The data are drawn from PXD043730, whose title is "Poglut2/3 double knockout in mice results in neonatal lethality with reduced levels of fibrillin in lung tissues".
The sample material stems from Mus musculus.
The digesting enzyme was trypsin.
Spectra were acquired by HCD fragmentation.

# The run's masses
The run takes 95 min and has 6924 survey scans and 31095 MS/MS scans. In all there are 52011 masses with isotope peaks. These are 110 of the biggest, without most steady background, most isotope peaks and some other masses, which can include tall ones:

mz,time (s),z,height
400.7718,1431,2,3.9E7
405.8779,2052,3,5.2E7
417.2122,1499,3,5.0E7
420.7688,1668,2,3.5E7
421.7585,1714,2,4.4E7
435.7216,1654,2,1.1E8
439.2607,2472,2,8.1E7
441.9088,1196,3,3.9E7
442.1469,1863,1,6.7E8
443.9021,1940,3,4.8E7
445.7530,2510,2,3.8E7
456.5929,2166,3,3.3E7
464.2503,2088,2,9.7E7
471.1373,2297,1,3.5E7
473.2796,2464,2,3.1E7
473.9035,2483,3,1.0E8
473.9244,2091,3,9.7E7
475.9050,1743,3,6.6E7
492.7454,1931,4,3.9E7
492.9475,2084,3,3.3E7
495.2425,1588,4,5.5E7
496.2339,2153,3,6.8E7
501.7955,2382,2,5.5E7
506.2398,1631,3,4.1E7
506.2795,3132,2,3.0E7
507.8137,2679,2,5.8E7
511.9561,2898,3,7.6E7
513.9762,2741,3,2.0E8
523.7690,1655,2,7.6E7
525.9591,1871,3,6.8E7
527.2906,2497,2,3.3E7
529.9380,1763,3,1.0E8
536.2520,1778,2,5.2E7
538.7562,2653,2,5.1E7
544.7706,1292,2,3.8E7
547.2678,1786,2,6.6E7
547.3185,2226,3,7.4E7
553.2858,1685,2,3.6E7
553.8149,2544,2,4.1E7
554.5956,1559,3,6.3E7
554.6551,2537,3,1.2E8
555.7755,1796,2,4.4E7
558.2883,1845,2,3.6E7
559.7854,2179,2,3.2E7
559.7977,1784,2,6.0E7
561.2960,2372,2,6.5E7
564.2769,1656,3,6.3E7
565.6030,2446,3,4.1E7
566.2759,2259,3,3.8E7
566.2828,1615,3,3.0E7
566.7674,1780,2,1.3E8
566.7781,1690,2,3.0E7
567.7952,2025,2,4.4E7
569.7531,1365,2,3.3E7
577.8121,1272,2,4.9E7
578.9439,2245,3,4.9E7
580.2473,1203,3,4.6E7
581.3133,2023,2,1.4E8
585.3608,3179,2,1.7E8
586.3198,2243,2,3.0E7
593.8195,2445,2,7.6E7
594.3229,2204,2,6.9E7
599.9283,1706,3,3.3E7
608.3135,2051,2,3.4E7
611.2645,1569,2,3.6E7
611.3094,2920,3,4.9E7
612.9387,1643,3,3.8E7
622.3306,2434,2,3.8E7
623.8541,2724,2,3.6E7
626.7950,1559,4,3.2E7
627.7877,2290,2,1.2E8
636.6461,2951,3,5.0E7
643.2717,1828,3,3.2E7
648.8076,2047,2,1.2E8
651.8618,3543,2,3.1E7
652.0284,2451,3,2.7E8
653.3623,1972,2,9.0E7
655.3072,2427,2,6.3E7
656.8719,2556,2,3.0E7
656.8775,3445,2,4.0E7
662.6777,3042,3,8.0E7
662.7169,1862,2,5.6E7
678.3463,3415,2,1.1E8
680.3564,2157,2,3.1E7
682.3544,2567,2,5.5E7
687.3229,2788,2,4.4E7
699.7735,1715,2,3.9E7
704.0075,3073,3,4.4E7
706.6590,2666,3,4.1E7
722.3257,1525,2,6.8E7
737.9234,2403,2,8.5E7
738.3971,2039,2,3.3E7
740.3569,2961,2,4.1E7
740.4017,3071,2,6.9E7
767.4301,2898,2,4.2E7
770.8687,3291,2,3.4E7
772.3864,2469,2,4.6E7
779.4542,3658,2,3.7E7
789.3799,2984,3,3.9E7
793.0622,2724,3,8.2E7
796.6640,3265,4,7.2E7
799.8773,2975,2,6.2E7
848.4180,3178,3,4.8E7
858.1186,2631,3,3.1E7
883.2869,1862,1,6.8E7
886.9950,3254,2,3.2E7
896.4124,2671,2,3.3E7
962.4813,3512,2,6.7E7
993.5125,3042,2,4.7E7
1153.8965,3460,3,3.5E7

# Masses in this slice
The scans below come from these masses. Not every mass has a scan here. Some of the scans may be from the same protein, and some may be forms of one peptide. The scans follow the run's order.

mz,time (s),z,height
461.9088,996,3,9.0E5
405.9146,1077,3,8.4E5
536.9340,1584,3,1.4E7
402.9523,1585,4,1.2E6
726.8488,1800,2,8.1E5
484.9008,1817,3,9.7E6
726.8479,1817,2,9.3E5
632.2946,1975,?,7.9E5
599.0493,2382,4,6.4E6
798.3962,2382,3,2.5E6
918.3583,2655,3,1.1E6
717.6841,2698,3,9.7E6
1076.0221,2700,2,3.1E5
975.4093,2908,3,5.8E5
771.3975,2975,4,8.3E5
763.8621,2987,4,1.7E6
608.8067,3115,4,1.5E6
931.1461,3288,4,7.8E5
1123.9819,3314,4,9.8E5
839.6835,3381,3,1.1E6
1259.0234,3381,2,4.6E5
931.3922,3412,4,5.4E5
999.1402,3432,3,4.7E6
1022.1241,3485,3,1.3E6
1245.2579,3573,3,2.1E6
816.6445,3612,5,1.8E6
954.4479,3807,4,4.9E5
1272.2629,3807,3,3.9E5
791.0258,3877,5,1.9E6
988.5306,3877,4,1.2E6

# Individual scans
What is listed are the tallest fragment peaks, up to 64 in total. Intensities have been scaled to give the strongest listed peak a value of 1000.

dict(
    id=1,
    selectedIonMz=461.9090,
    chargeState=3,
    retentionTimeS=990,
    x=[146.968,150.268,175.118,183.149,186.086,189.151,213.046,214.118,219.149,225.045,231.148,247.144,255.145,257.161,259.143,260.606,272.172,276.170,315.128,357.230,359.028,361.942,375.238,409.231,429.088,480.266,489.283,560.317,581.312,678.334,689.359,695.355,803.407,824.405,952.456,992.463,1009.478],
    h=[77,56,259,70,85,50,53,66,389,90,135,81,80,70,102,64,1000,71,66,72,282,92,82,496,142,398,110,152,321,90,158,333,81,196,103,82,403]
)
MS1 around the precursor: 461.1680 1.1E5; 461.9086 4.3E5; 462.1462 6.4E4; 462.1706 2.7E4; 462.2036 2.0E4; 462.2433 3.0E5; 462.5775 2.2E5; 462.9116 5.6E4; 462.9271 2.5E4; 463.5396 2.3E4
Matched peaks: 175.118 is y1, 272.172 is y2, 409.231 is y3, 480.266 is y4, 581.312 is y5, 695.355 is y6, 824.405 is y7, 952.456 is y9, 1009.478 is y10, 276.170 is b2, 375.238 is b3, 489.283 is b5, 560.317 is b6, 689.359 is b7, 803.407 is b8, 255.145 is y2-NH3, 678.334 is y6-NH3, 992.463 is y10-NH3, 259.143 is b2-NH3, 357.230 is b3-H2O, 186.086 is GGA internal, 214.118 is VGG internal, 219.149 is FV-CO internal, 247.144 is FV internal, 315.128 is AEN internal
Candidates, best first:
#1 KFVGGAENTAHPR - 0.99
From: Insulin-like growth factor-binding protein 5 (Igfbp5, Q07079)

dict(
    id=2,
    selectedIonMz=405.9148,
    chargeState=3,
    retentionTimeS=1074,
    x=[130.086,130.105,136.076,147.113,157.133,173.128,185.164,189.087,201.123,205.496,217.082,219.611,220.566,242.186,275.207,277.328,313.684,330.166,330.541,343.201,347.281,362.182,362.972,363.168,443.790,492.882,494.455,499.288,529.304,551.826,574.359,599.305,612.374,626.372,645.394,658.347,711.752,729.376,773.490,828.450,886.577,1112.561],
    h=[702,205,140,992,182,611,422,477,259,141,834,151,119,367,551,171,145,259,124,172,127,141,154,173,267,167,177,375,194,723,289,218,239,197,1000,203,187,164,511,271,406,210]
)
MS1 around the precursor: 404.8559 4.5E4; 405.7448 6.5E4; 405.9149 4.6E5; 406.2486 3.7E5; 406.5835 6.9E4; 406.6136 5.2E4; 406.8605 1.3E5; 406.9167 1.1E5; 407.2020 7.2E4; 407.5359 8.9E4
Matched peaks: 147.113 is y1, 275.207 is y2, 574.359 is y5, 645.394 is y6, 773.490 is y7, 886.577 is y8, 443.790 is y8++, 551.826 is y10++, 201.123 is b2, 330.166 is b3, 130.086 is y1-NH3, 173.128 is a2, 189.087 is SE-CO internal, 217.082 is SE internal, 242.186 is LK internal
Candidates, best first:
#1 ISELKAEAVKK - 0.99
From: Insulin-like growth factor-binding protein 5 (Igfbp5, Q07079)

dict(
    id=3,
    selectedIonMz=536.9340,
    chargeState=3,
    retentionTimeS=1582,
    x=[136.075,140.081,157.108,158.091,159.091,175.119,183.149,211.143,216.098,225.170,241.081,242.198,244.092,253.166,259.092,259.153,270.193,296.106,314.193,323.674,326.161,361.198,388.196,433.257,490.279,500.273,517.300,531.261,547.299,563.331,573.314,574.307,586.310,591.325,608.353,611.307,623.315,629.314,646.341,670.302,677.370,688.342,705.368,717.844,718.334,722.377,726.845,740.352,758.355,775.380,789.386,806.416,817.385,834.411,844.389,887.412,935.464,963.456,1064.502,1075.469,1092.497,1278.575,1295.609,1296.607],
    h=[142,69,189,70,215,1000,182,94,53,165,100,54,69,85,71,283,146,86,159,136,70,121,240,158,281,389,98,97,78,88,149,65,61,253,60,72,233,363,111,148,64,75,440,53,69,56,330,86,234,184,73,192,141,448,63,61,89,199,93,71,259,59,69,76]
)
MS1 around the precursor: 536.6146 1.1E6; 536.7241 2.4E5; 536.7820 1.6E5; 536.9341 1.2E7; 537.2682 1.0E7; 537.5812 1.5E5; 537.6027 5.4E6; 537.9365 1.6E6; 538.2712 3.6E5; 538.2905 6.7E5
Matched peaks: 175.119 is y1, 517.300 is y3, 259.153 is y3++, 646.341 is y4, 323.674 is y4++, 775.380 is y5, 388.196 is y5++, 670.302 is y10++, 726.845 is y11++, 270.193 is b2, 433.257 is b3, 490.279 is b4, 591.325 is b5, 705.368 is b6, 834.411 is b7, 963.456 is b8, 1092.497 is b9, 1278.575 is b10, 717.844 is b11++, 157.108 is y1-H2O, 158.091 is y1-NH3, 314.193 is y2-NH3, 500.273 is y3-NH3, 629.314 is y4-NH3, 758.355 is y5-NH3, 718.334 is y11-NH3++, 253.166 is b2-NH3, 573.314 is b5-H2O, 688.342 is b6-NH3, 817.385 is b7-NH3, 1075.469 is b9-NH3, 242.198 is a2, 563.331 is a5, 677.370 is a6, 806.416 is a7, 935.464 is a8, 1064.502 is a9, 531.261 is p-NH3+++, 216.098 is TN internal, 241.081 is EE-H2O internal, 244.092 is NE internal, 259.092 is EE internal, 136.075 is immonium Y, 159.091 is immonium W
Candidates, best first:
#1 RLYGTNEEEWRR - 0.99
From: Procathepsin L (Ctsl, P06797)

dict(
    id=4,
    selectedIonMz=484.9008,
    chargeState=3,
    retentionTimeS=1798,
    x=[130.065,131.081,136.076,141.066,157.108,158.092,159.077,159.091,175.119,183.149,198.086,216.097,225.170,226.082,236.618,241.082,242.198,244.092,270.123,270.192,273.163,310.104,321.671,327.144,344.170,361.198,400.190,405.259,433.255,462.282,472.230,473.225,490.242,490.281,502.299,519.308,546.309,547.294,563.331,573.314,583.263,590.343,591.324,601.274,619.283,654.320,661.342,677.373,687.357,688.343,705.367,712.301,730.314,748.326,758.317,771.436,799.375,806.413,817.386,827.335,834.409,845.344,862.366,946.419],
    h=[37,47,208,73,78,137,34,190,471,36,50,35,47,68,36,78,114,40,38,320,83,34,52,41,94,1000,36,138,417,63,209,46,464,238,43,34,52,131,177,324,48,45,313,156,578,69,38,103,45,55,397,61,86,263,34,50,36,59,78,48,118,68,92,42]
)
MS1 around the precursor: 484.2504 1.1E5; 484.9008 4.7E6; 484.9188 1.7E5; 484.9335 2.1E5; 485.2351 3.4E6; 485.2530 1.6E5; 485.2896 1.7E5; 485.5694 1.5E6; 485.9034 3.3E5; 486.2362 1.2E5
Compared with scan 3, this peptide measures about 156.10 Da lighter. Recurring here: scan 3's b2, b3, b4, b5, b6, b7 and y1. Shifted by that mass: scan 3's y3 to 361.198 (y2 here), y4 to 490.242 (y3 here), y5 to 619.283 (y4 here).
Matched peaks: 175.119 is y1, 361.198 is y2, 490.242 is y3, 619.283 is y4, 748.326 is y5, 862.366 is y6, 270.192 is b2, 433.255 is b3, 490.281 is b4, 591.324 is b5, 705.367 is b6, 834.409 is b7, 157.108 is y1-H2O, 158.092 is y1-NH3, 344.170 is y2-NH3, 472.230 is y3-H2O, 236.618 is y3-H2O++, 601.274 is y4-H2O, 730.314 is y5-H2O, 845.344 is y6-NH3, 573.314 is b5-H2O, 687.357 is b6-H2O, 688.343 is b6-NH3, 817.386 is b7-NH3, 946.419 is b8-NH3, 473.225 is b8-H2O++, 242.198 is a2, 405.259 is a3, 462.282 is a4, 563.331 is a5, 677.373 is a6, 806.413 is a7, 131.081 is GT-CO internal, 141.066 is GT-H2O internal, 159.077 is GT internal, 198.086 is TN-H2O internal, 216.097 is TN internal, 226.082 is NE-H2O internal, 244.092 is NE internal, 136.076 is immonium Y, 159.091 is immonium W
Candidates, best first:
#1 RLYGTNEEEWR - 0.99
From: Procathepsin L (Ctsl, P06797)

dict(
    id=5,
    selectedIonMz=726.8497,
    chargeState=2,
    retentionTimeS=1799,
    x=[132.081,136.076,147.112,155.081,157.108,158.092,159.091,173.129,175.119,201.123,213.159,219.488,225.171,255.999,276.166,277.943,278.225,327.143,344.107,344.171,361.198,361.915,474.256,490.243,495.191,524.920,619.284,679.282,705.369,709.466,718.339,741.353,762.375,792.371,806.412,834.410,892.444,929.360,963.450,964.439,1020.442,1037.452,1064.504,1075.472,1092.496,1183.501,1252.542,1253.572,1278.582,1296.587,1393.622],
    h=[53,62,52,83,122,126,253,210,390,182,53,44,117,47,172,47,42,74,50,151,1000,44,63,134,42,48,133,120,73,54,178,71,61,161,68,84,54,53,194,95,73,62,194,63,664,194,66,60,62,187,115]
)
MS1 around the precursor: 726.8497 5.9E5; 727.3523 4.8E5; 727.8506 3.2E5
The same neutral mass as scan 4, at another charge and at about the same time. Shared peaks include that scan's b6, b7, y1, y2, y3 and y4.
Matched peaks: 175.119 is y1, 361.198 is y2, 490.243 is y3, 619.284 is y4, 1020.442 is y8, 1183.501 is y9, 1296.587 is y10, 705.369 is b6, 834.410 is b7, 963.450 is b8, 1092.496 is b9, 1278.582 is b10, 157.108 is y1-H2O, 158.092 is y1-NH3, 344.171 is y2-NH3, 1075.472 is b9-NH3, 806.412 is a7, 1064.504 is a9, 718.339 is p-NH3++, 136.076 is immonium Y, 159.091 is immonium W
Candidates, best first:
#1 RLYGTNEEEWR - 0.99
From: Procathepsin L (Ctsl, P06797)

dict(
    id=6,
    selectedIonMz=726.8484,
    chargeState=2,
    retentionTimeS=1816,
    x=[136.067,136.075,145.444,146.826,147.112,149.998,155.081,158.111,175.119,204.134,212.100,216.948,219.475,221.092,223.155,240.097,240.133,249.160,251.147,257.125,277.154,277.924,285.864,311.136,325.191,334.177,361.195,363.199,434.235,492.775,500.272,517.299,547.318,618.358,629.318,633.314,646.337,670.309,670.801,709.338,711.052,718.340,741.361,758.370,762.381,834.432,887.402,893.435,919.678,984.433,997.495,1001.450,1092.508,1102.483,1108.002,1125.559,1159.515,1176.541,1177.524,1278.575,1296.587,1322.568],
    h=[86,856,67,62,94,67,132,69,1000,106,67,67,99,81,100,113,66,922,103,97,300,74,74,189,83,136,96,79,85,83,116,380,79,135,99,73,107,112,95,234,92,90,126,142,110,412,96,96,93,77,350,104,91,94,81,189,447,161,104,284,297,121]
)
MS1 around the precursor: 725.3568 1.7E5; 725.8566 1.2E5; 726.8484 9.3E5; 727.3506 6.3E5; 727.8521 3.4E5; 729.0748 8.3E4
Relative to scan 3, this peptide measures about 156.10 Da lighter. Recurring here: that scan's y1, y3, y4 and y10++. Moved by the same mass: scan 3's b3 to 277.154 (b2 here), b4 to 334.177 (b3 here).
Matched peaks: 175.119 is y1, 517.299 is y3, 646.337 is y4, 1176.541 is y9, 670.309 is y10++, 277.154 is b2, 334.177 is b3, 1278.575 is b10, 500.272 is y3-NH3, 629.318 is y4-NH3, 887.402 is y6-NH3, 1001.450 is y7-NH3, 1102.483 is y8-NH3, 1159.515 is y9-NH3, 1322.568 is y10-NH3, 249.160 is a2, 718.340 is p-NH3++, 221.092 is YG internal, 136.075 is immonium Y
Candidates, best first:
#1 LYGTNEEEWRR - 0.99
From: Procathepsin L (Ctsl, P06797)

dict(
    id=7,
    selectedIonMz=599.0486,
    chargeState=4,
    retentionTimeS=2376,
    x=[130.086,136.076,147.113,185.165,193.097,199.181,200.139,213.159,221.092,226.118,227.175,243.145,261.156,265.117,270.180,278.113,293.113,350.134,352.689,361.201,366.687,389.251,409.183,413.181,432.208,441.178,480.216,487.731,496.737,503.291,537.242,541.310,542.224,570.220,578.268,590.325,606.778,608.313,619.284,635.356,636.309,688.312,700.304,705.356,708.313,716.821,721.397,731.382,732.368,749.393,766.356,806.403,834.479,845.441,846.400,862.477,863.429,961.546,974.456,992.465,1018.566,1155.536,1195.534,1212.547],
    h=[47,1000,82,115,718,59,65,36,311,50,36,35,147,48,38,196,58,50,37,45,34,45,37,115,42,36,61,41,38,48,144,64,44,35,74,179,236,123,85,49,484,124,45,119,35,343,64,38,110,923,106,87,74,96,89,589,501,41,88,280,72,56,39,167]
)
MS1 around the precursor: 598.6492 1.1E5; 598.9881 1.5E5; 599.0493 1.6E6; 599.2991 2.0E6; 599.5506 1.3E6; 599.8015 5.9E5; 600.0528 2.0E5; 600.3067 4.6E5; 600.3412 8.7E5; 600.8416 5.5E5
Matched peaks: 147.113 is y1, 261.156 is y2, 389.251 is y3, 503.291 is y4, 590.325 is y5, 705.356 is y6, 806.403 is y7, 863.429 is y8, 992.465 is y9, 496.737 is y9++, 1155.536 is y10, 578.268 is y10++, 1212.547 is y11, 606.778 is y11++, 688.312 is y12++, 716.821 is y13++, 766.356 is y14++, 480.216 is b4, 537.242 is b5, 636.309 is b6, 749.393 is b7, 862.477 is b8, 961.546 is b9, 1018.566 is b10, 130.086 is y1-NH3, 243.145 is y2-H2O, 846.400 is y8-NH3, 974.456 is y9-H2O, 487.731 is y9-H2O++, 1195.534 is y11-NH3, 708.313 is y13-NH3++, 619.284 is b6-NH3, 731.382 is b7-H2O, 732.368 is b7-NH3, 366.687 is b7-NH3++, 200.139 is a2, 608.313 is a6, 721.397 is a7, 834.479 is a8, 185.165 is VL-CO internal, 193.097 is GY-CO internal, 199.181 is LL-CO internal, 213.159 is VL internal, 221.092 is GY internal, 227.175 is LL internal, 265.117 is YE-CO internal, 270.180 is GVL internal, 278.113 is GYG internal, 293.113 is YE internal, 350.134 is GYE internal, 409.183 is DHGV internal, 441.178 is GYGY internal, 136.076 is immonium Y
Candidates, best first:
#1 NLDHGVLLVGYGYEGTDSNKNK - 0.99
From: Procathepsin L (Ctsl, P06797)

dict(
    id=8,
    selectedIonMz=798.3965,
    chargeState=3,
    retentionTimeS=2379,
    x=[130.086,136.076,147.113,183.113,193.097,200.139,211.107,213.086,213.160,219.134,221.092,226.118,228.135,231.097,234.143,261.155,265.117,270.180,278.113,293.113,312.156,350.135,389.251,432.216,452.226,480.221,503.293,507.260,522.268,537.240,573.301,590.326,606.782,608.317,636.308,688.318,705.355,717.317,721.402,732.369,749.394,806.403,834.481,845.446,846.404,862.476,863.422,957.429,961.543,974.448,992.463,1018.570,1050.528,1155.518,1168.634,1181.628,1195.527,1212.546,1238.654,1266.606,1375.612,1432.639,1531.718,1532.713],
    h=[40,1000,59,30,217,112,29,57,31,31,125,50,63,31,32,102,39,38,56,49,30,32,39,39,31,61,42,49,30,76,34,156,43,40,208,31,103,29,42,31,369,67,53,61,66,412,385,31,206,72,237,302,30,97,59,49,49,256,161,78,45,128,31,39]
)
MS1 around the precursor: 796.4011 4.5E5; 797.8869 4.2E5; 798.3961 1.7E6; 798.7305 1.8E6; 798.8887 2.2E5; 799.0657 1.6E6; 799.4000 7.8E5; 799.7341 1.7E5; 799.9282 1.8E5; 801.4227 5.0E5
The same neutral mass as scan 7, at another charge and at about the same time. Recurring here: scan 7's y6, y7, y8, y9, y10, y11, y11++ and y12++.
Matched peaks: 147.113 is y1, 261.155 is y2, 389.251 is y3, 503.293 is y4, 590.326 is y5, 705.355 is y6, 806.403 is y7, 863.422 is y8, 432.216 is y8++, 992.463 is y9, 1155.518 is y10, 1212.546 is y11, 606.782 is y11++, 1375.612 is y12, 688.318 is y12++, 1432.639 is y13, 1531.718 is y14, 228.135 is b2, 480.221 is b4, 537.240 is b5, 636.308 is b6, 749.394 is b7, 862.476 is b8, 961.543 is b9, 1018.570 is b10, 1181.628 is b11, 1238.654 is b12, 130.086 is y1-NH3, 573.301 is y5-NH3, 846.404 is y8-NH3, 974.448 is y9-H2O, 1195.527 is y11-NH3, 211.107 is b2-NH3, 732.369 is b7-NH3, 845.446 is b8-NH3, 200.139 is a2, 452.226 is a4, 608.317 is a6, 721.402 is a7, 834.481 is a8, 193.097 is GY-CO internal, 213.160 is VL internal, 221.092 is GY internal, 265.117 is YE-CO internal, 270.180 is GVL internal, 278.113 is GYG internal, 293.113 is YE internal, 350.135 is GYE internal, 136.076 is immonium Y, 1532.713 is y14 13C
Candidates, best first:
#1 NLDHGVLLVGYGYEGTDSNKNK - 0.99
From: Procathepsin L (Ctsl, P06797)

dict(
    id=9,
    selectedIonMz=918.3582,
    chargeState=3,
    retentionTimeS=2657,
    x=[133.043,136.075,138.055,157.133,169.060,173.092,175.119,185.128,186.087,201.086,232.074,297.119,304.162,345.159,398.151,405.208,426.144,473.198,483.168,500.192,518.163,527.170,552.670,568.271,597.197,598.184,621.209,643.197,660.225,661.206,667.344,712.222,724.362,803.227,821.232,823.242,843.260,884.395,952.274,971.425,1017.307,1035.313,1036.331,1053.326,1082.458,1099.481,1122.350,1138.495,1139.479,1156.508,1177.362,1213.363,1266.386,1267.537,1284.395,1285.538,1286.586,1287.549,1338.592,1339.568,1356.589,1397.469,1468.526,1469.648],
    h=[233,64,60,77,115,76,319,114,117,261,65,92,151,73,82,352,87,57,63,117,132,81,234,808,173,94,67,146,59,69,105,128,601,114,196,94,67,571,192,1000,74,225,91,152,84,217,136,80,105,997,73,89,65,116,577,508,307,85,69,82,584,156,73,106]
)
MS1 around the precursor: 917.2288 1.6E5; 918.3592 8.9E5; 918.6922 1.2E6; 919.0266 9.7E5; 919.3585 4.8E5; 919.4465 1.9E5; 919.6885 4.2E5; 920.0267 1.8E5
Matched peaks: 175.119 is y1, 304.162 is y2, 405.208 is y3, 568.271 is y4, 667.344 is y5, 724.362 is y6, 884.395 is y7, 971.425 is y8, 1099.481 is y9, 1156.508 is y10, 1285.538 is y11, 1356.589 is y12, 1469.648 is y13, 661.206 is b6, 821.232 is b7, 952.274 is b8, 1053.326 is b9, 1213.363 is b10, 1284.395 is b11, 1397.469 is b12, 1468.526 is b13, 1082.458 is y9-NH3, 1138.495 is y10-H2O, 1139.479 is y10-NH3, 1267.537 is y11-H2O, 1338.592 is y12-H2O, 1339.568 is y12-NH3, 426.144 is b4-H2O, 483.168 is b5-H2O, 643.197 is b6-H2O, 803.227 is b7-H2O, 1035.313 is b9-H2O, 1266.386 is b11-H2O, 157.133 is AL-CO internal, 173.092 is AE-CO internal, 185.128 is AL internal, 186.087 is GQ internal, 201.086 is AE internal, 232.074 is C[Carbamidomethyl]A internal, 345.159 is C[Carbamidomethyl]AL internal, 133.043 is immonium C(cam), 136.075 is immonium Y
Candidates, best first:
#1 EPGC[Carbamidomethyl]GC[Carbamidomethyl]C[Carbamidomethyl]MTC[Carbamidomethyl]ALAEGQSC[Carbamidomethyl]GVYTER - 0.99
From: Insulin-like growth factor-binding protein 5 (Igfbp5, Q07079)

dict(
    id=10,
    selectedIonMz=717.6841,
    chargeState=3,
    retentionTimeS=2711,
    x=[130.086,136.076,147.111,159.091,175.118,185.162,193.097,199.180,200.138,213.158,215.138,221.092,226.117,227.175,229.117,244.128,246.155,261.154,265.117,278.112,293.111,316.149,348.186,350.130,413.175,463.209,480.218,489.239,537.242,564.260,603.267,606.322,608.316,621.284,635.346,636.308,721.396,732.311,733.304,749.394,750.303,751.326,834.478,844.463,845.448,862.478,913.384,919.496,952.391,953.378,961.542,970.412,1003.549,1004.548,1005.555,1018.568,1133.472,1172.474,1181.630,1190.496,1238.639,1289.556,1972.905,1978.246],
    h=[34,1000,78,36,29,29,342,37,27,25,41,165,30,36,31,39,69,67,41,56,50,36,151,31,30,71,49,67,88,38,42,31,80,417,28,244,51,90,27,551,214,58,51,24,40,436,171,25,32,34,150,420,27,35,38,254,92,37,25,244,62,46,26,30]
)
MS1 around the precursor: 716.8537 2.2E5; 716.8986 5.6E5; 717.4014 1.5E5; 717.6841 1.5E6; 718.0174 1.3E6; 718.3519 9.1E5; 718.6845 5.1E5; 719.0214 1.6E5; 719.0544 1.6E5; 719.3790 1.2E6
Against scan 7, the neutral mass is about 242.13 Da lighter. Shared peaks include that scan's b5, b6, b7, b8, b9, b10, y1 and y2. Moved by the same mass: that scan's y5 to 348.186 (y3 here), y6 to 463.209 (y4 here), y7 to 564.260 (y5 here), y8 to 621.284 (y6 here), y10 to 913.384 (y8 here).
Matched peaks: 147.111 is y1, 261.154 is y2, 348.186 is y3, 463.209 is y4, 564.260 is y5, 621.284 is y6, 913.384 is y8, 970.412 is y9, 1133.472 is y10, 1190.496 is y11, 1289.556 is y12, 480.218 is b4, 537.242 is b5, 636.308 is b6, 749.394 is b7, 862.478 is b8, 961.542 is b9, 1018.568 is b10, 1181.630 is b11, 1238.639 is b12, 130.086 is y1-NH3, 244.128 is y2-NH3, 603.267 is y6-H2O, 732.311 is y7-H2O, 733.304 is y7-NH3, 952.391 is y9-H2O, 953.378 is y9-NH3, 1172.474 is y11-H2O, 844.463 is b8-H2O, 845.448 is b8-NH3, 200.138 is a2, 608.316 is a6, 721.396 is a7, 834.478 is a8, 185.162 is VL-CO internal, 193.097 is GY-CO internal, 199.180 is LL-CO internal, 213.158 is VL internal, 221.092 is GY internal, 227.175 is LL internal, 229.117 is LD internal, 265.117 is YE-CO internal, 278.112 is GYG internal, 293.111 is YE internal, 136.076 is immonium Y
Candidates, best first:
#1 NLDHGVLLVGYGYEGTDSNK - 0.99
From: Procathepsin L (Ctsl, P06797)

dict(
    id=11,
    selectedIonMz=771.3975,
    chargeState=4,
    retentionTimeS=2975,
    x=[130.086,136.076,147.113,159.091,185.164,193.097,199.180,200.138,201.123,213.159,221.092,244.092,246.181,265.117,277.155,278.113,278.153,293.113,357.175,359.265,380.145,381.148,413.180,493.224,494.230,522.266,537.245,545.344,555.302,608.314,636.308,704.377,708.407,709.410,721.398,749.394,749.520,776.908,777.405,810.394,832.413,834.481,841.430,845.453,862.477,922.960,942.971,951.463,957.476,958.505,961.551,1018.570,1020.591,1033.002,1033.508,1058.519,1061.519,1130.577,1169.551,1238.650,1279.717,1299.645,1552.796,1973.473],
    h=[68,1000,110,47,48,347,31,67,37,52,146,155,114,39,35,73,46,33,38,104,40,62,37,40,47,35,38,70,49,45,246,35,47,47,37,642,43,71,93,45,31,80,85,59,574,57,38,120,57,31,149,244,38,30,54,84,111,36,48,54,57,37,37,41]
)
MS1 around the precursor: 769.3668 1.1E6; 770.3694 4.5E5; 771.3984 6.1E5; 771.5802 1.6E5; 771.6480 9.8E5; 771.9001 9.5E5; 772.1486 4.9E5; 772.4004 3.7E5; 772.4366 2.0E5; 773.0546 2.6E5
Relative to scan 8, the neutral mass is about 689.39 Da heavier. Shared peaks include that scan's b5, b6, b7, b8, b9, b10, b12 and y1. Shifted by that mass, divided by the ion's charge: that scan's y5 to 1279.717 (y10 here), y8++ to 776.908 (y13++ here), y11++ to 951.463 (y16++ here), y12++ to 1033.002 (y17++ here).
Matched peaks: 147.113 is y1, 246.181 is y2, 359.265 is y3, 545.344 is y4, 708.407 is y5, 1279.717 is y10, 776.908 is y13++, 841.430 is y14++, 922.960 is y15++, 951.463 is y16++, 1033.002 is y17++, 1061.519 is y18++, 537.245 is b5, 636.308 is b6, 749.394 is b7, 862.477 is b8, 961.551 is b9, 1018.570 is b10, 1238.650 is b12, 130.086 is y1-NH3, 845.453 is b8-NH3, 200.138 is a2, 608.314 is a6, 721.398 is a7, 834.481 is a8, 185.164 is VL-CO internal, 193.097 is GY-CO internal, 213.159 is VL internal, 221.092 is GY internal, 265.117 is YE-CO internal, 278.113 is GYG internal, 293.113 is YE internal, 136.076 is immonium Y, 159.091 is immonium W, 777.405 is y13++ 13C, 1033.508 is y17++ 13C
Candidates, best first:
#1 NLDHGVLLVGYGYEGTDSNKNKYWLVK - 0.99
From: Procathepsin L (Ctsl, P06797)

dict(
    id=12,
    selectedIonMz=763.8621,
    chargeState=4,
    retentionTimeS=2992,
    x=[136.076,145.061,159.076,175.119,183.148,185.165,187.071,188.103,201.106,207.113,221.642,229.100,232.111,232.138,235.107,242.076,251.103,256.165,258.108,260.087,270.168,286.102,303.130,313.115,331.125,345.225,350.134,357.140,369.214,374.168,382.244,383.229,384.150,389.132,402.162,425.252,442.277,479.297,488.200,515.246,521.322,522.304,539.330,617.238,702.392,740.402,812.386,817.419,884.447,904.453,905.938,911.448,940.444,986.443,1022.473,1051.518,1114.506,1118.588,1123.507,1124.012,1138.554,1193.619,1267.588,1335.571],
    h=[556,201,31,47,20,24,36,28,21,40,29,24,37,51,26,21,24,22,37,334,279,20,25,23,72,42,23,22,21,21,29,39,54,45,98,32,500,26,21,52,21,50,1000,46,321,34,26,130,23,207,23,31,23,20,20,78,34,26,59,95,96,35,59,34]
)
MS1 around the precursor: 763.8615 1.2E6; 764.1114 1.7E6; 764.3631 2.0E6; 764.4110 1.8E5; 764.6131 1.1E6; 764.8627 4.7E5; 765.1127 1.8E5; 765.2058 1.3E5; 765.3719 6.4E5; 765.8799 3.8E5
Matched peaks: -
Candidates, best first: not identified

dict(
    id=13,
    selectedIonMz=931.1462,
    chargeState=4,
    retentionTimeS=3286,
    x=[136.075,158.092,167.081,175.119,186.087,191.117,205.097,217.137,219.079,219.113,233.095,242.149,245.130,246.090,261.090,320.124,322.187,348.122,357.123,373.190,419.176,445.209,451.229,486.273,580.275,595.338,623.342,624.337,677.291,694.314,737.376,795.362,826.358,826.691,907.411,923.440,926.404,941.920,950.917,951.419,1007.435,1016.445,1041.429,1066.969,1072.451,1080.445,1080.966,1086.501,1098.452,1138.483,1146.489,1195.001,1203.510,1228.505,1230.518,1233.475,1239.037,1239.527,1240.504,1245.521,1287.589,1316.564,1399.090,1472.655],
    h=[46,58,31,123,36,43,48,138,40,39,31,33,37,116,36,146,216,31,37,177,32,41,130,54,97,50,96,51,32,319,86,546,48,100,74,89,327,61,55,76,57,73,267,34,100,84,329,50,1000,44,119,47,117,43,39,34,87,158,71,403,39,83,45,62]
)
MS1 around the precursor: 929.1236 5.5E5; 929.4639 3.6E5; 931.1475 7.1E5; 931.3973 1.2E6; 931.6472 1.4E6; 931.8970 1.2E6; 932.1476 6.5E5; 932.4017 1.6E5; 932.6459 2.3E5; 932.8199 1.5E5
Matched peaks: 175.119 is y1, 322.187 is y2, 451.229 is y3, 580.275 is y4, 694.314 is y5, 795.362 is y6, 926.404 is y7, 1041.429 is y8, 1098.452 is y9, 1245.521 is y10, 1316.564 is y11, 245.130 is b2, 373.190 is b3, 486.273 is b4, 737.376 is b6, 923.440 is b8, 1086.501 is b9, 1287.589 is b11, 1472.655 is b13, 907.411 is b16++, 950.917 is b17++, 1016.445 is b18++, 1080.966 is b19++, 1146.489 is b20++, 1203.510 is b21++, 1239.037 is b22++, 826.358 is b22+++, 158.092 is y1-NH3, 677.291 is y5-NH3, 1080.445 is y9-H2O, 1228.505 is y10-NH3, 941.920 is b17-H2O++, 1007.435 is b18-H2O++, 1072.451 is b19-NH3++, 1195.001 is b21-NH3++, 1230.518 is b22-NH3++, 217.137 is a2, 186.087 is GQ internal, 191.117 is AF-CO internal, 205.097 is GF internal, 219.079 is SM internal, 219.113 is AF internal, 233.095 is MT internal, 242.149 is IQ internal, 246.090 is MN internal, 261.090 is ME internal, 320.124 is FGD internal, 348.122 is SME internal, 136.075 is immonium Y, 826.691 is b22+++ 13C, 951.419 is b17++ 13C
Candidates, best first:
#1 MIQLHNGEYSNGQHGFSMEMNAFGDMTNEEFR - 0.99
From: Procathepsin L (Ctsl, P06797)

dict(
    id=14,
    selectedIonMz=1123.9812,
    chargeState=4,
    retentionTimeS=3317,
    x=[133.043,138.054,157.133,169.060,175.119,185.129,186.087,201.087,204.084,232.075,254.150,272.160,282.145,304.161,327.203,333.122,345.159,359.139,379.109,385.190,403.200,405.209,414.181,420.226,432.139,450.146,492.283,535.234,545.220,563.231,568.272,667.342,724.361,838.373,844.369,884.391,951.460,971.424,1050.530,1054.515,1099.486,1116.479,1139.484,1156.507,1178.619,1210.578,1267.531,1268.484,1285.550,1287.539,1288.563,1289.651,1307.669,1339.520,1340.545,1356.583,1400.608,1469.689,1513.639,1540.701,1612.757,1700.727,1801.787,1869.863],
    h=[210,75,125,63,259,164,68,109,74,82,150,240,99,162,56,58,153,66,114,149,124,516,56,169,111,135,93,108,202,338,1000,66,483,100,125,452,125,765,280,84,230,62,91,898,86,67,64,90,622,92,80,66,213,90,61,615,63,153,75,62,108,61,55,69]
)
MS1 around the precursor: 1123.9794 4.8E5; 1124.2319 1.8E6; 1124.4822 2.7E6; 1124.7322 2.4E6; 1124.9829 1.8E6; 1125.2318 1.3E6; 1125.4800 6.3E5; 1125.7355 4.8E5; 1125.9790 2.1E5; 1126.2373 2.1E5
Compared with scan 9, this peptide measures about 1739.84 Da heavier. The peaks in common include that scan's y5, y6, y7, y8, y9, y10, y11 and y12.
Matched peaks: 175.119 is y1, 304.161 is y2, 405.209 is y3, 568.272 is y4, 667.342 is y5, 724.361 is y6, 884.391 is y7, 971.424 is y8, 1099.486 is y9, 1156.507 is y10, 1285.550 is y11, 1356.583 is y12, 1540.701 is y14, 1700.727 is y15, 1801.787 is y16, 185.129 is b2, 272.160 is b3, 403.200 is b4, 563.231 is b5, 844.369 is b8, 1054.515 is b10, 1400.608 is b13, 1612.757 is b15, 1139.484 is y10-NH3, 1267.531 is y11-H2O, 254.150 is b3-H2O, 385.190 is b4-H2O, 545.220 is b5-H2O, 157.133 is a2, 535.234 is a5, 186.087 is GQ internal, 201.087 is AE internal, 232.075 is C[Carbamidomethyl]A internal, 282.145 is PPS internal, 333.122 is TC[Carbamidomethyl]A internal, 345.159 is C[Carbamidomethyl]AL internal, 379.109 is SMC[Carbamidomethyl] internal, 492.283 is PPSPL internal, 133.043 is immonium C(cam)
Candidates, best first:
#1 ALSMC[Carbamidomethyl]PPSPLGC[Carbamidomethyl]ELVKEPGC[Carbamidomethyl]GC[Carbamidomethyl]C[Carbamidomethyl]MTC[Carbamidomethyl]ALAEGQSC[Carbamidomethyl]GVYTER - 0.99
From: Insulin-like growth factor-binding protein 5 (Igfbp5, Q07079)

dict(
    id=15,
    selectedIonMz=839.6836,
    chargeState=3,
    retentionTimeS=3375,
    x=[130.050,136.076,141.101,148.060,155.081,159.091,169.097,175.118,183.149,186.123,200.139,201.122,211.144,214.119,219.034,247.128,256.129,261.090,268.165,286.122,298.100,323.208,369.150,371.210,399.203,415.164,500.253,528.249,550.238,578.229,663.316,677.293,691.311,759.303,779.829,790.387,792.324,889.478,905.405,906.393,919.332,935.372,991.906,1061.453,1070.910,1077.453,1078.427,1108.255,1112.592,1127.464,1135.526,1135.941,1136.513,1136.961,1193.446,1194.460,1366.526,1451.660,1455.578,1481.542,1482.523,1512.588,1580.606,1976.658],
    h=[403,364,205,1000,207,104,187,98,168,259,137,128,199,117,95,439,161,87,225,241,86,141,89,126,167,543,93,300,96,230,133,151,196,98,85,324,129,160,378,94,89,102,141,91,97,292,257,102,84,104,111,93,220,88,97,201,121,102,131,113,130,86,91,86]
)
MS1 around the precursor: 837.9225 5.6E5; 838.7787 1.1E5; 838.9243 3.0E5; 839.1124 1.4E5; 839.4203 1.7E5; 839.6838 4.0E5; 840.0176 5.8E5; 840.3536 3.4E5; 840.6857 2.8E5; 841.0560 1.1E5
Matched peaks: 148.060 is y1, 247.128 is y2, 211.144 is b2, 268.165 is b3, 399.203 is b4, 528.249 is b5, 691.311 is b6, 790.387 is b7, 905.405 is b8, 1077.453 is b10, 991.906 is b17++, 130.050 is y1-H2O, 183.149 is a2, 371.210 is a4, 500.253 is a5, 663.316 is a6, 155.081 is PG internal, 186.123 is NV-CO internal, 214.119 is NV internal, 261.090 is ME internal, 286.122 is PGM internal, 415.164 is PGME internal, 578.229 is PGMEY internal, 677.293 is PGMEYV internal, 136.076 is immonium Y
Candidates, best first:
#1 LPGMEYVDGDFQC[Carbamidomethyl]HAFDSSNVE - 0.98
From: Insulin-like growth factor-binding protein 5 (Igfbp5, Q07079)

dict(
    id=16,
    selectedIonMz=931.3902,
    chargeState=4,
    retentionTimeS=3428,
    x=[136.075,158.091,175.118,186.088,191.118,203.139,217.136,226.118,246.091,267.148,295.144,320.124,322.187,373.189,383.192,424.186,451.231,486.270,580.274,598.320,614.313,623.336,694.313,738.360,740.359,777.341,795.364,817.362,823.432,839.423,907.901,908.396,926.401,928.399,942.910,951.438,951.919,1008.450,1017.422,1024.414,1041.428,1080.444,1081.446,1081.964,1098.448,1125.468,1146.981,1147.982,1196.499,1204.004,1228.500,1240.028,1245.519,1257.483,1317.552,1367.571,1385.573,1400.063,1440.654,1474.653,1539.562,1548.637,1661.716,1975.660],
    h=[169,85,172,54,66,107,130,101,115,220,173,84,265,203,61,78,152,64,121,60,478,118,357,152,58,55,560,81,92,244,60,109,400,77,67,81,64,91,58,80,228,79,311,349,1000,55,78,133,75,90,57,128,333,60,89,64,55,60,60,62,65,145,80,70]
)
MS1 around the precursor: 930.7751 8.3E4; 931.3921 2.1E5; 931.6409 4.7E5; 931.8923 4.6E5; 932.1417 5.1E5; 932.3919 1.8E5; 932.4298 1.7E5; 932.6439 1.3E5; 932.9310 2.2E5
Against scan 13, this peptide measures about 0.98 Da heavier. Shared peaks include that scan's y3, y4, y5, y6, y7, y8, y9 and y10. Moved by the same mass, divided by the ion's charge: that scan's b6 to 738.360, b16++ to 907.901, b19++ to 1081.446, b20++ to 1146.981, b21++ to 1204.004.
Matched peaks: 175.118 is y1, 322.187 is y2, 451.231 is y3, 226.118 is y3++, 580.274 is y4, 694.313 is y5, 795.364 is y6, 926.401 is y7, 1041.428 is y8, 1098.448 is y9, 1245.519 is y10, 1125.468 is y19++, 1400.063 is y24++, 373.189 is b3, 486.270 is b4, 623.336 is b5, 738.360 is b6, 907.901 is b16++, 1081.446 is b19++, 1146.981 is b20++, 1204.004 is b21++, 158.091 is y1-NH3, 777.341 is y6-H2O, 908.396 is y7-H2O, 1024.414 is y8-NH3, 1080.444 is y9-H2O, 1228.500 is y10-NH3, 942.910 is b17-NH3++, 217.136 is a2, 186.088 is GQ internal, 246.091 is MN internal, 320.124 is FGD internal, 136.075 is immonium Y
Candidates, best first:
#1 MIQLHN[Deamidated]GEYSNGQHGFSMEMNAFGDMTNEEFR - 0.95
From: Procathepsin L (Ctsl, P06797)

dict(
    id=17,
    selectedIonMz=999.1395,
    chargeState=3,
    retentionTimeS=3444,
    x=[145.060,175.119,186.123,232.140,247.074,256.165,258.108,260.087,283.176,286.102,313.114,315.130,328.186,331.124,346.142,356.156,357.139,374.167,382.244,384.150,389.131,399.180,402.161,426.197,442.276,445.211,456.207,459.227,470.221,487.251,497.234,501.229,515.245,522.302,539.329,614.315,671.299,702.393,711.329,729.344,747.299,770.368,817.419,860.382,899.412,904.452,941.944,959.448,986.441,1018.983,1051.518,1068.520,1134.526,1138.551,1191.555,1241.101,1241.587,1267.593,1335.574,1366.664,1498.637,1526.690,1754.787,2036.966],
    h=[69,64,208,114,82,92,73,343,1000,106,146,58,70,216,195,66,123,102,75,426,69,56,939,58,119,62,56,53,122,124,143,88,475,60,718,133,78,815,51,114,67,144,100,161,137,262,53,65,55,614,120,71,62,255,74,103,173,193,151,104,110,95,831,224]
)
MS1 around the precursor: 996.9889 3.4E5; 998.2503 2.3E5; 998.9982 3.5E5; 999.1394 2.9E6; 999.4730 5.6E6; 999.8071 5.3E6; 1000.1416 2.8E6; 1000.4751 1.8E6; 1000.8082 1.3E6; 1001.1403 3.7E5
Matched peaks: 175.119 is y1, 232.140 is y2, 442.276 is y4, 539.329 is y5, 702.393 is y6, 817.419 is y7, 904.452 is y8, 1051.518 is y9, 1138.551 is y10, 1267.593 is y11, 1366.664 is y12, 1526.690 is y13, 1754.787 is y15, 941.944 is y16++, 2036.966 is y18, 1018.983 is y18++, 1068.520 is y19++, 1191.555 is y21++, 145.060 is b2, 260.087 is b3, 331.124 is b4, 402.161 is b5, 515.245 is b6, 614.315 is b7, 729.344 is b8, 860.382 is b9, 959.448 is b10, 522.302 is y5-NH3, 313.114 is b4-H2O, 384.150 is b5-H2O, 497.234 is b6-H2O, 711.329 is b8-H2O, 374.167 is a5, 487.251 is a6, 186.123 is GK internal, 247.074 is DM internal, 256.165 is AAI internal, 258.108 is DAA internal, 283.176 is PGK internal, 315.130 is GDAA internal, 328.186 is IVD internal, 346.142 is VDM internal, 382.244 is VPGK internal, 389.131 is PMC[Carbamidomethyl] internal, 445.211 is VDMV internal, 459.227 is IVDM internal, 671.299 is PGKPMC[Carbamidomethyl] internal
Candidates, best first:
#1 SGDAAIVDMVPGKPMC[Carbamidomethyl]VESFSDYPPLGR - 0.99
From: Elongation factor 1-alpha 1 (Eef1a1, P10126)

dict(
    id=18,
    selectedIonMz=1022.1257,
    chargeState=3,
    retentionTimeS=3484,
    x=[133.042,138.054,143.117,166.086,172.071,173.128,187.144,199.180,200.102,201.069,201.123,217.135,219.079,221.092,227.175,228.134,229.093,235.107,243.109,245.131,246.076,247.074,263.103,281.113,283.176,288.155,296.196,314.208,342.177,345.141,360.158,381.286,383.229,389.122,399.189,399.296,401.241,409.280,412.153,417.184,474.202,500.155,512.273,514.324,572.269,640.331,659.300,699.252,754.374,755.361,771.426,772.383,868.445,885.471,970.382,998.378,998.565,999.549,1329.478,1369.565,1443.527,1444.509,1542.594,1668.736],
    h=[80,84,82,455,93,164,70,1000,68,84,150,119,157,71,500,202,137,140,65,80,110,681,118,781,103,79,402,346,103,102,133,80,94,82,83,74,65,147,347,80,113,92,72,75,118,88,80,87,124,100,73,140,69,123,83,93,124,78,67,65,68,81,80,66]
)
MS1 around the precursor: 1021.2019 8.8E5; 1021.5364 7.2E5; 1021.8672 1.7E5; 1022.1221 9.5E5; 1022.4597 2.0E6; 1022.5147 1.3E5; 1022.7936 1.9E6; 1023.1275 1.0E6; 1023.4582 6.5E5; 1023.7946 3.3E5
Matched peaks: 166.086 is y1, 281.113 is y2, 412.153 is y3, 970.382 is y9, 227.175 is b2, 314.208 is b3, 514.324 is b5, 771.426 is b7, 885.471 is b8, 998.565 is b9, 263.103 is y2-H2O, 296.196 is b3-H2O, 409.280 is b4-H2O, 868.445 is b8-NH3, 199.180 is a2, 172.071 is GN internal, 173.128 is IS-CO internal, 200.102 is AQ internal, 201.123 is IS internal, 217.135 is LM-CO internal, 219.079 is MD-CO internal, 228.134 is NL internal, 229.093 is NGG internal, 243.109 is QN internal, 245.131 is LM internal, 247.074 is MD internal, 288.155 is SLS internal, 342.177 is NGGL internal, 345.141 is SEQ internal, 360.158 is LMD internal, 389.122 is GC[Carbamidomethyl]NG internal, 401.241 is ISLS internal, 417.184 is GLMD internal, 500.155 is DC[Carbamidomethyl]SH internal, 133.042 is immonium C(cam)
Candidates, best first:
#1 LISLSEQNLVDC[Carbamidomethyl]SHAQGNQGC[Carbamidomethyl]NGGLMDF - 0.90
From: Procathepsin L (Ctsl, P06797)

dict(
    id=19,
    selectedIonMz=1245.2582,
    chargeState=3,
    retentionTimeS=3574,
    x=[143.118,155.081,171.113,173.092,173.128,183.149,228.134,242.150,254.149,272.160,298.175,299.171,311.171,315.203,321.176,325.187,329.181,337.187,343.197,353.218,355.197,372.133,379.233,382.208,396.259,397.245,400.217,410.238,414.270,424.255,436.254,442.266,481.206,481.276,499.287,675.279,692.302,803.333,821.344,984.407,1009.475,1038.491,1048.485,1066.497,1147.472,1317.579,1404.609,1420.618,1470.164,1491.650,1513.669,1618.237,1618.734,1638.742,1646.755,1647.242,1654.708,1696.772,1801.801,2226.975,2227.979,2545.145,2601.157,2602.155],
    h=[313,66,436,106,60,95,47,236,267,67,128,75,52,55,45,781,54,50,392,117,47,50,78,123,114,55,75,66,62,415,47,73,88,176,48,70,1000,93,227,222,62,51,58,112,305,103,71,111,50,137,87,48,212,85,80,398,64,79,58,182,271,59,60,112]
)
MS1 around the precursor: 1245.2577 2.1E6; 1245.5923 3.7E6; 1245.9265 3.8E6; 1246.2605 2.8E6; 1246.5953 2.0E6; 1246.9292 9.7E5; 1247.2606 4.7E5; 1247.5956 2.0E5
Matched peaks: 321.176 is y3, 481.206 is y4, 692.302 is y6, 821.344 is y7, 984.407 is y8, 1147.472 is y9, 1317.579 is y11, 1404.609 is y12, 1491.650 is y13, 1654.708 is y14, 1618.237 is y29++, 1646.755 is y30++, 171.113 is b2, 242.150 is b3, 343.197 is b4, 442.266 is b5, 499.287 is b6, 675.279 is y6-NH3, 803.333 is y7-H2O, 325.187 is b4-H2O, 424.255 is b5-H2O, 481.276 is b6-H2O, 143.118 is a2, 315.203 is a4, 414.270 is a5, 155.081 is GP internal, 173.092 is AT internal, 254.149 is VGP internal, 272.160 is VAT internal, 298.175 is PIS internal, 311.171 is SLQ-H2O internal, 329.181 is SLQ internal, 355.197 is TVGP internal, 372.133 is PNC[Carbamidomethyl] internal, 397.245 is PISV internal
Candidates, best first:
#1 AVATVGPISVAMDASHPSLQFYSSGIYYEPNC[Carbamidomethyl]SSK - 0.99
From: Procathepsin L (Ctsl, P06797)

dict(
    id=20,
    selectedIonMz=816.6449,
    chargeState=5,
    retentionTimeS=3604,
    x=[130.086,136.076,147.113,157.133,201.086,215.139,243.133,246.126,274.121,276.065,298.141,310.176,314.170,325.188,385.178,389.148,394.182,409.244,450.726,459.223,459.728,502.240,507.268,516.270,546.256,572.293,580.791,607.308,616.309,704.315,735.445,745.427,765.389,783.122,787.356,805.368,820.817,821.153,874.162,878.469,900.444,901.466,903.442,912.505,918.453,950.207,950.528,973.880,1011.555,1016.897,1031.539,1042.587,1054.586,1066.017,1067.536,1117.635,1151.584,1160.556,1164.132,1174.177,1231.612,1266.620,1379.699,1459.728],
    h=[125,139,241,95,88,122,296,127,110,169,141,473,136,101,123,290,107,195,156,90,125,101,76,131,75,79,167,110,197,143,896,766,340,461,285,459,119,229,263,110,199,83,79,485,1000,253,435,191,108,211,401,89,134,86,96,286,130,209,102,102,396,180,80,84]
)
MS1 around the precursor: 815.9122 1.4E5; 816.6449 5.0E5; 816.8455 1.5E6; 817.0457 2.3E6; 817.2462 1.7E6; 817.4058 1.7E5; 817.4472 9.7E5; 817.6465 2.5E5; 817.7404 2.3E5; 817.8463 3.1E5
Matched peaks: 147.113 is y1, 310.176 is y2, 409.244 is y3, 735.445 is y12++, 1117.635 is y19++, 745.427 is y19+++, 1174.177 is y20++, 783.122 is y20+++, 820.817 is y21+++, 874.162 is y22+++, 912.505 is y23+++, 950.207 is y24+++, 973.880 is y25+++, 1016.897 is y26+++, 1054.586 is y27+++, 459.223 is b5, 546.256 is b6, 704.315 is b8, 805.368 is b9, 918.453 is b10, 459.728 is b10++, 1031.539 is b11, 516.270 is b11++, 580.791 is b12++, 1231.612 is b13, 616.309 is b13++, 1459.728 is b15, 130.086 is y1-NH3, 787.356 is b9-H2O, 394.182 is b9-H2O++, 900.444 is b10-H2O, 450.726 is b10-H2O++, 507.268 is b11-H2O++, 607.308 is b13-H2O++, 201.086 is EA internal, 215.139 is TL internal, 243.133 is LE internal, 246.126 is C[Carbamidomethyl]I-CO internal, 274.121 is C[Carbamidomethyl]I internal, 276.065 is DC[Carbamidomethyl] internal, 314.170 is LEA internal, 389.148 is LDC[Carbamidomethyl] internal, 136.076 is immonium Y, 821.153 is y21+++ 13C
Candidates, best first:
#1 KDGSASGTTLLEALDC[Carbamidomethyl]ILPPTRPTDKPLRLPLQDVYK - 0.90
From: Elongation factor 1-alpha 1 (Eef1a1, P10126)

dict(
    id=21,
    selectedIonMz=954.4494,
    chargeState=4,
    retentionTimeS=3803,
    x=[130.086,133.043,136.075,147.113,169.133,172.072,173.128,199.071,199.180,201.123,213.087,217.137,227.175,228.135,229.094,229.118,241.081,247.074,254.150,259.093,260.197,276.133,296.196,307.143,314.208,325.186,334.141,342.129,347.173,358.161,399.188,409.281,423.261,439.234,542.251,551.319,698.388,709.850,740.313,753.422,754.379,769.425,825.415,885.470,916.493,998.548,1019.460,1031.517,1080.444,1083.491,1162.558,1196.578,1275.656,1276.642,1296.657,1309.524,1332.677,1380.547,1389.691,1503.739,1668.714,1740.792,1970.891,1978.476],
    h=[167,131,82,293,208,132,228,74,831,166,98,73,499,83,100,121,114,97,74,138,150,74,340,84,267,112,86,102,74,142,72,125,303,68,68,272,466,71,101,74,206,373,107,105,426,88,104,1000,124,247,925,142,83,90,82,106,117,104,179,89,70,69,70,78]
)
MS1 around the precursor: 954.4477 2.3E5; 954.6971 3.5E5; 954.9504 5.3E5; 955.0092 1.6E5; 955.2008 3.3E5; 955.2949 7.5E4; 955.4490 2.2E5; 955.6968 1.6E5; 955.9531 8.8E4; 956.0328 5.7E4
Relative to scan 18, this peptide measures about 750.41 Da heavier. Recurring here: scan 18's b2, b3, b8 and b9. Moved by the same mass: scan 18's y1 to 916.493 (y7 here), y2 to 1031.517 (y8 here), y3 to 1162.558 (y9 here).
Matched peaks: 147.113 is y1, 260.197 is y2, 423.261 is y3, 551.319 is y4, 698.388 is y5, 769.425 is y6, 916.493 is y7, 1031.517 is y8, 1162.558 is y9, 1275.656 is y10, 1332.677 is y11, 1389.691 is y12, 1503.739 is y13, 227.175 is b2, 314.208 is b3, 885.470 is b8, 998.548 is b9, 130.086 is y1-NH3, 296.196 is b3-H2O, 409.281 is b4-H2O, 753.422 is b7-H2O, 825.415 is b15-H2O++, 199.180 is a2, 172.072 is GN internal, 173.128 is IS-CO internal, 201.123 is IS internal, 228.135 is NL internal, 229.094 is NGG internal, 247.074 is MD internal, 276.133 is FQ internal, 334.141 is DFA internal, 347.173 is AFQ internal, 133.043 is immonium C(cam), 136.075 is immonium Y
Candidates, best first:
#1 LISLSEQNLVDC[Carbamidomethyl]SHAQGNQGC[Carbamidomethyl]NGGLMDFAFQYIK - 0.99
From: Procathepsin L (Ctsl, P06797)

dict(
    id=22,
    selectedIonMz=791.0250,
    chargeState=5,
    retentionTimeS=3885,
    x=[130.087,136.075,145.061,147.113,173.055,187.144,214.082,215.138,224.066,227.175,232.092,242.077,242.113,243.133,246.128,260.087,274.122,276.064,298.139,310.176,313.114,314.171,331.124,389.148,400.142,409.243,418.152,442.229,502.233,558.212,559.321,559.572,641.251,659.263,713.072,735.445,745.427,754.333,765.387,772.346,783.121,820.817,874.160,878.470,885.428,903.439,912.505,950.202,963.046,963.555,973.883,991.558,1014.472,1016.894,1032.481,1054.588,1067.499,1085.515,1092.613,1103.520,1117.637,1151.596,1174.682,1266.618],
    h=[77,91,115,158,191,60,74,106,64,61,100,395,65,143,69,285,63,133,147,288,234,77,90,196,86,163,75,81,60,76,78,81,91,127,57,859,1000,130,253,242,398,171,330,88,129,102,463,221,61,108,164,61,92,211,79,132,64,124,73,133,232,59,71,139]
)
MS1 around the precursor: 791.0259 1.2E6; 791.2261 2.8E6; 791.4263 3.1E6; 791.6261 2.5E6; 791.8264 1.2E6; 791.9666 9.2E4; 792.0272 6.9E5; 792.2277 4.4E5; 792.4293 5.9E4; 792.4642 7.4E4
Against scan 20, this peptide measures about 128.10 Da lighter. The peaks in common include scan 20's y20+++, y21+++, y22+++, y23+++, y24+++, y25+++, y26+++ and y27+++. Shifted by that mass: scan 20's b5 to 331.124 (b4 here), b6 to 418.152 (b5 here), b11 to 903.439 (b10 here), b13 to 1103.520 (b12 here).
Matched peaks: 147.113 is y1, 310.176 is y2, 409.243 is y3, 735.445 is y12++, 713.072 is y18+++, 1117.637 is y19++, 745.427 is y19+++, 783.121 is y20+++, 820.817 is y21+++, 874.160 is y22+++, 912.505 is y23+++, 950.202 is y24+++, 973.883 is y25+++, 1016.894 is y26+++, 1054.588 is y27+++, 173.055 is b2, 260.087 is b3, 331.124 is b4, 418.152 is b5, 903.439 is b10, 1032.481 is b11, 1103.520 is b12, 130.087 is y1-NH3, 242.077 is b3-H2O, 313.114 is b4-H2O, 400.142 is b5-H2O, 558.212 is b7-H2O, 659.263 is b8-H2O, 772.346 is b9-H2O, 885.428 is b10-H2O, 1014.472 is b11-H2O, 1085.515 is b12-H2O, 145.061 is a2, 232.092 is a3, 187.144 is TL-CO internal, 215.138 is TL internal, 227.175 is LL internal, 243.133 is LE internal, 246.128 is C[Carbamidomethyl]I-CO internal, 274.122 is C[Carbamidomethyl]I internal, 276.064 is DC[Carbamidomethyl] internal, 314.171 is LEA internal, 389.148 is LDC[Carbamidomethyl] internal, 442.229 is PTDK internal, 502.233 is LDC[Carbamidomethyl]I internal, 136.075 is immonium Y
Candidates, best first:
#1 DGSASGTTLLEALDC[Carbamidomethyl]ILPPTRPTDKPLRLPLQDVYK - 0.99
From: Elongation factor 1-alpha 1 (Eef1a1, P10126)

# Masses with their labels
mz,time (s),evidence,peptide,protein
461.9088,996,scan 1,KFVGGAENTAHPR,Igfbp5
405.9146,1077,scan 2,ISELKAEAVKK,Igfbp5
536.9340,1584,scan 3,RLYGTNEEEWRR,Ctsl
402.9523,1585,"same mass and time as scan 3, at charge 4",RLYGTNEEEWRR,Ctsl
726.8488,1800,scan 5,RLYGTNEEEWR,Ctsl
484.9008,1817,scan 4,RLYGTNEEEWR,Ctsl
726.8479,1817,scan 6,LYGTNEEEWRR,Ctsl
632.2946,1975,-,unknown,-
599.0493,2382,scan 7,NLDHGVLLVGYGYEGTDSNKNK,Ctsl
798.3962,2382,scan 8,NLDHGVLLVGYGYEGTDSNKNK,Ctsl
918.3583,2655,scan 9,EPGC[Carbamidomethyl]GC[Carbamidomethyl]C[Carbamidomethyl]MTC[Carbamidomethyl]ALAEGQSC[Carbamidomethyl]GVYTER,Igfbp5
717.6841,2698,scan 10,NLDHGVLLVGYGYEGTDSNK,Ctsl
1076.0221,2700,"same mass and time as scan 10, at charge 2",NLDHGVLLVGYGYEGTDSNK,Ctsl
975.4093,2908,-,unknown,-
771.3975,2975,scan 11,NLDHGVLLVGYGYEGTDSNKNKYWLVK,Ctsl
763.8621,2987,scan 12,unknown,-
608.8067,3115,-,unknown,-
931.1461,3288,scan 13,MIQLHNGEYSNGQHGFSMEMNAFGDMTNEEFR,Ctsl
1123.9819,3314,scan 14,ALSMC[Carbamidomethyl]PPSPLGC[Carbamidomethyl]ELVKEPGC[Carbamidomethyl]GC[Carbamidomethyl]C[Carbamidomethyl]MTC[Carbamidomethyl]ALAEGQSC[Carbamidomethyl]GVYTER,Igfbp5
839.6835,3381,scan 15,LPGMEYVDGDFQC[Carbamidomethyl]HAFDSSNVE,Igfbp5
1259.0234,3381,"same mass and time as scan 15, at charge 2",LPGMEYVDGDFQC[Carbamidomethyl]HAFDSSNVE,Igfbp5
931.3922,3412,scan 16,MIQLHN[Deamidated]GEYSNGQHGFSMEMNAFGDMTNEEFR,Ctsl
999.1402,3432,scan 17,SGDAAIVDMVPGKPMC[Carbamidomethyl]VESFSDYPPLGR,Eef1a1
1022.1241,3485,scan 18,LISLSEQNLVDC[Carbamidomethyl]SHAQGNQGC[Carbamidomethyl]NGGLMDF,Ctsl
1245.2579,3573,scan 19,AVATVGPISVAMDASHPSLQFYSSGIYYEPNC[Carbamidomethyl]SSK,Ctsl
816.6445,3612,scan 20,KDGSASGTTLLEALDC[Carbamidomethyl]ILPPTRPTDKPLRLPLQDVYK,Eef1a1
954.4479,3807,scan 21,LISLSEQNLVDC[Carbamidomethyl]SHAQGNQGC[Carbamidomethyl]NGGLMDFAFQYIK,Ctsl
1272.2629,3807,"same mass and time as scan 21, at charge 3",LISLSEQNLVDC[Carbamidomethyl]SHAQGNQGC[Carbamidomethyl]NGGLMDFAFQYIK,Ctsl
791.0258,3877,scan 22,DGSASGTTLLEALDC[Carbamidomethyl]ILPPTRPTDKPLRLPLQDVYK,Eef1a1
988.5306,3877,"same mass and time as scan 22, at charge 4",DGSASGTTLLEALDC[Carbamidomethyl]ILPPTRPTDKPLRLPLQDVYK,Eef1a1

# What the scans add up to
- Scans 1, 2, 9, 14 and 15: 5 peptides of Insulin-like growth factor-binding protein 5 (Igfbp5, Q07079). These scans cover residues 33-72, 143-153, 163-175 and 250-271 of its 271 residues.
- Scans 3, 4, 5, 6, 7, 8, 10, 11, 13, 16, 18, 19 and 21: 10 peptides of Procathepsin L (Ctsl, P06797). These scans cover residues 38-49, 58-89, 158-191 and 238-299 of its 334 residues.
- Scans 17, 20 and 22: 3 peptides of Elongation factor 1-alpha 1 (Eef1a1, P10126). These scans cover residues 219-255 and 396-423 of its 462 residues.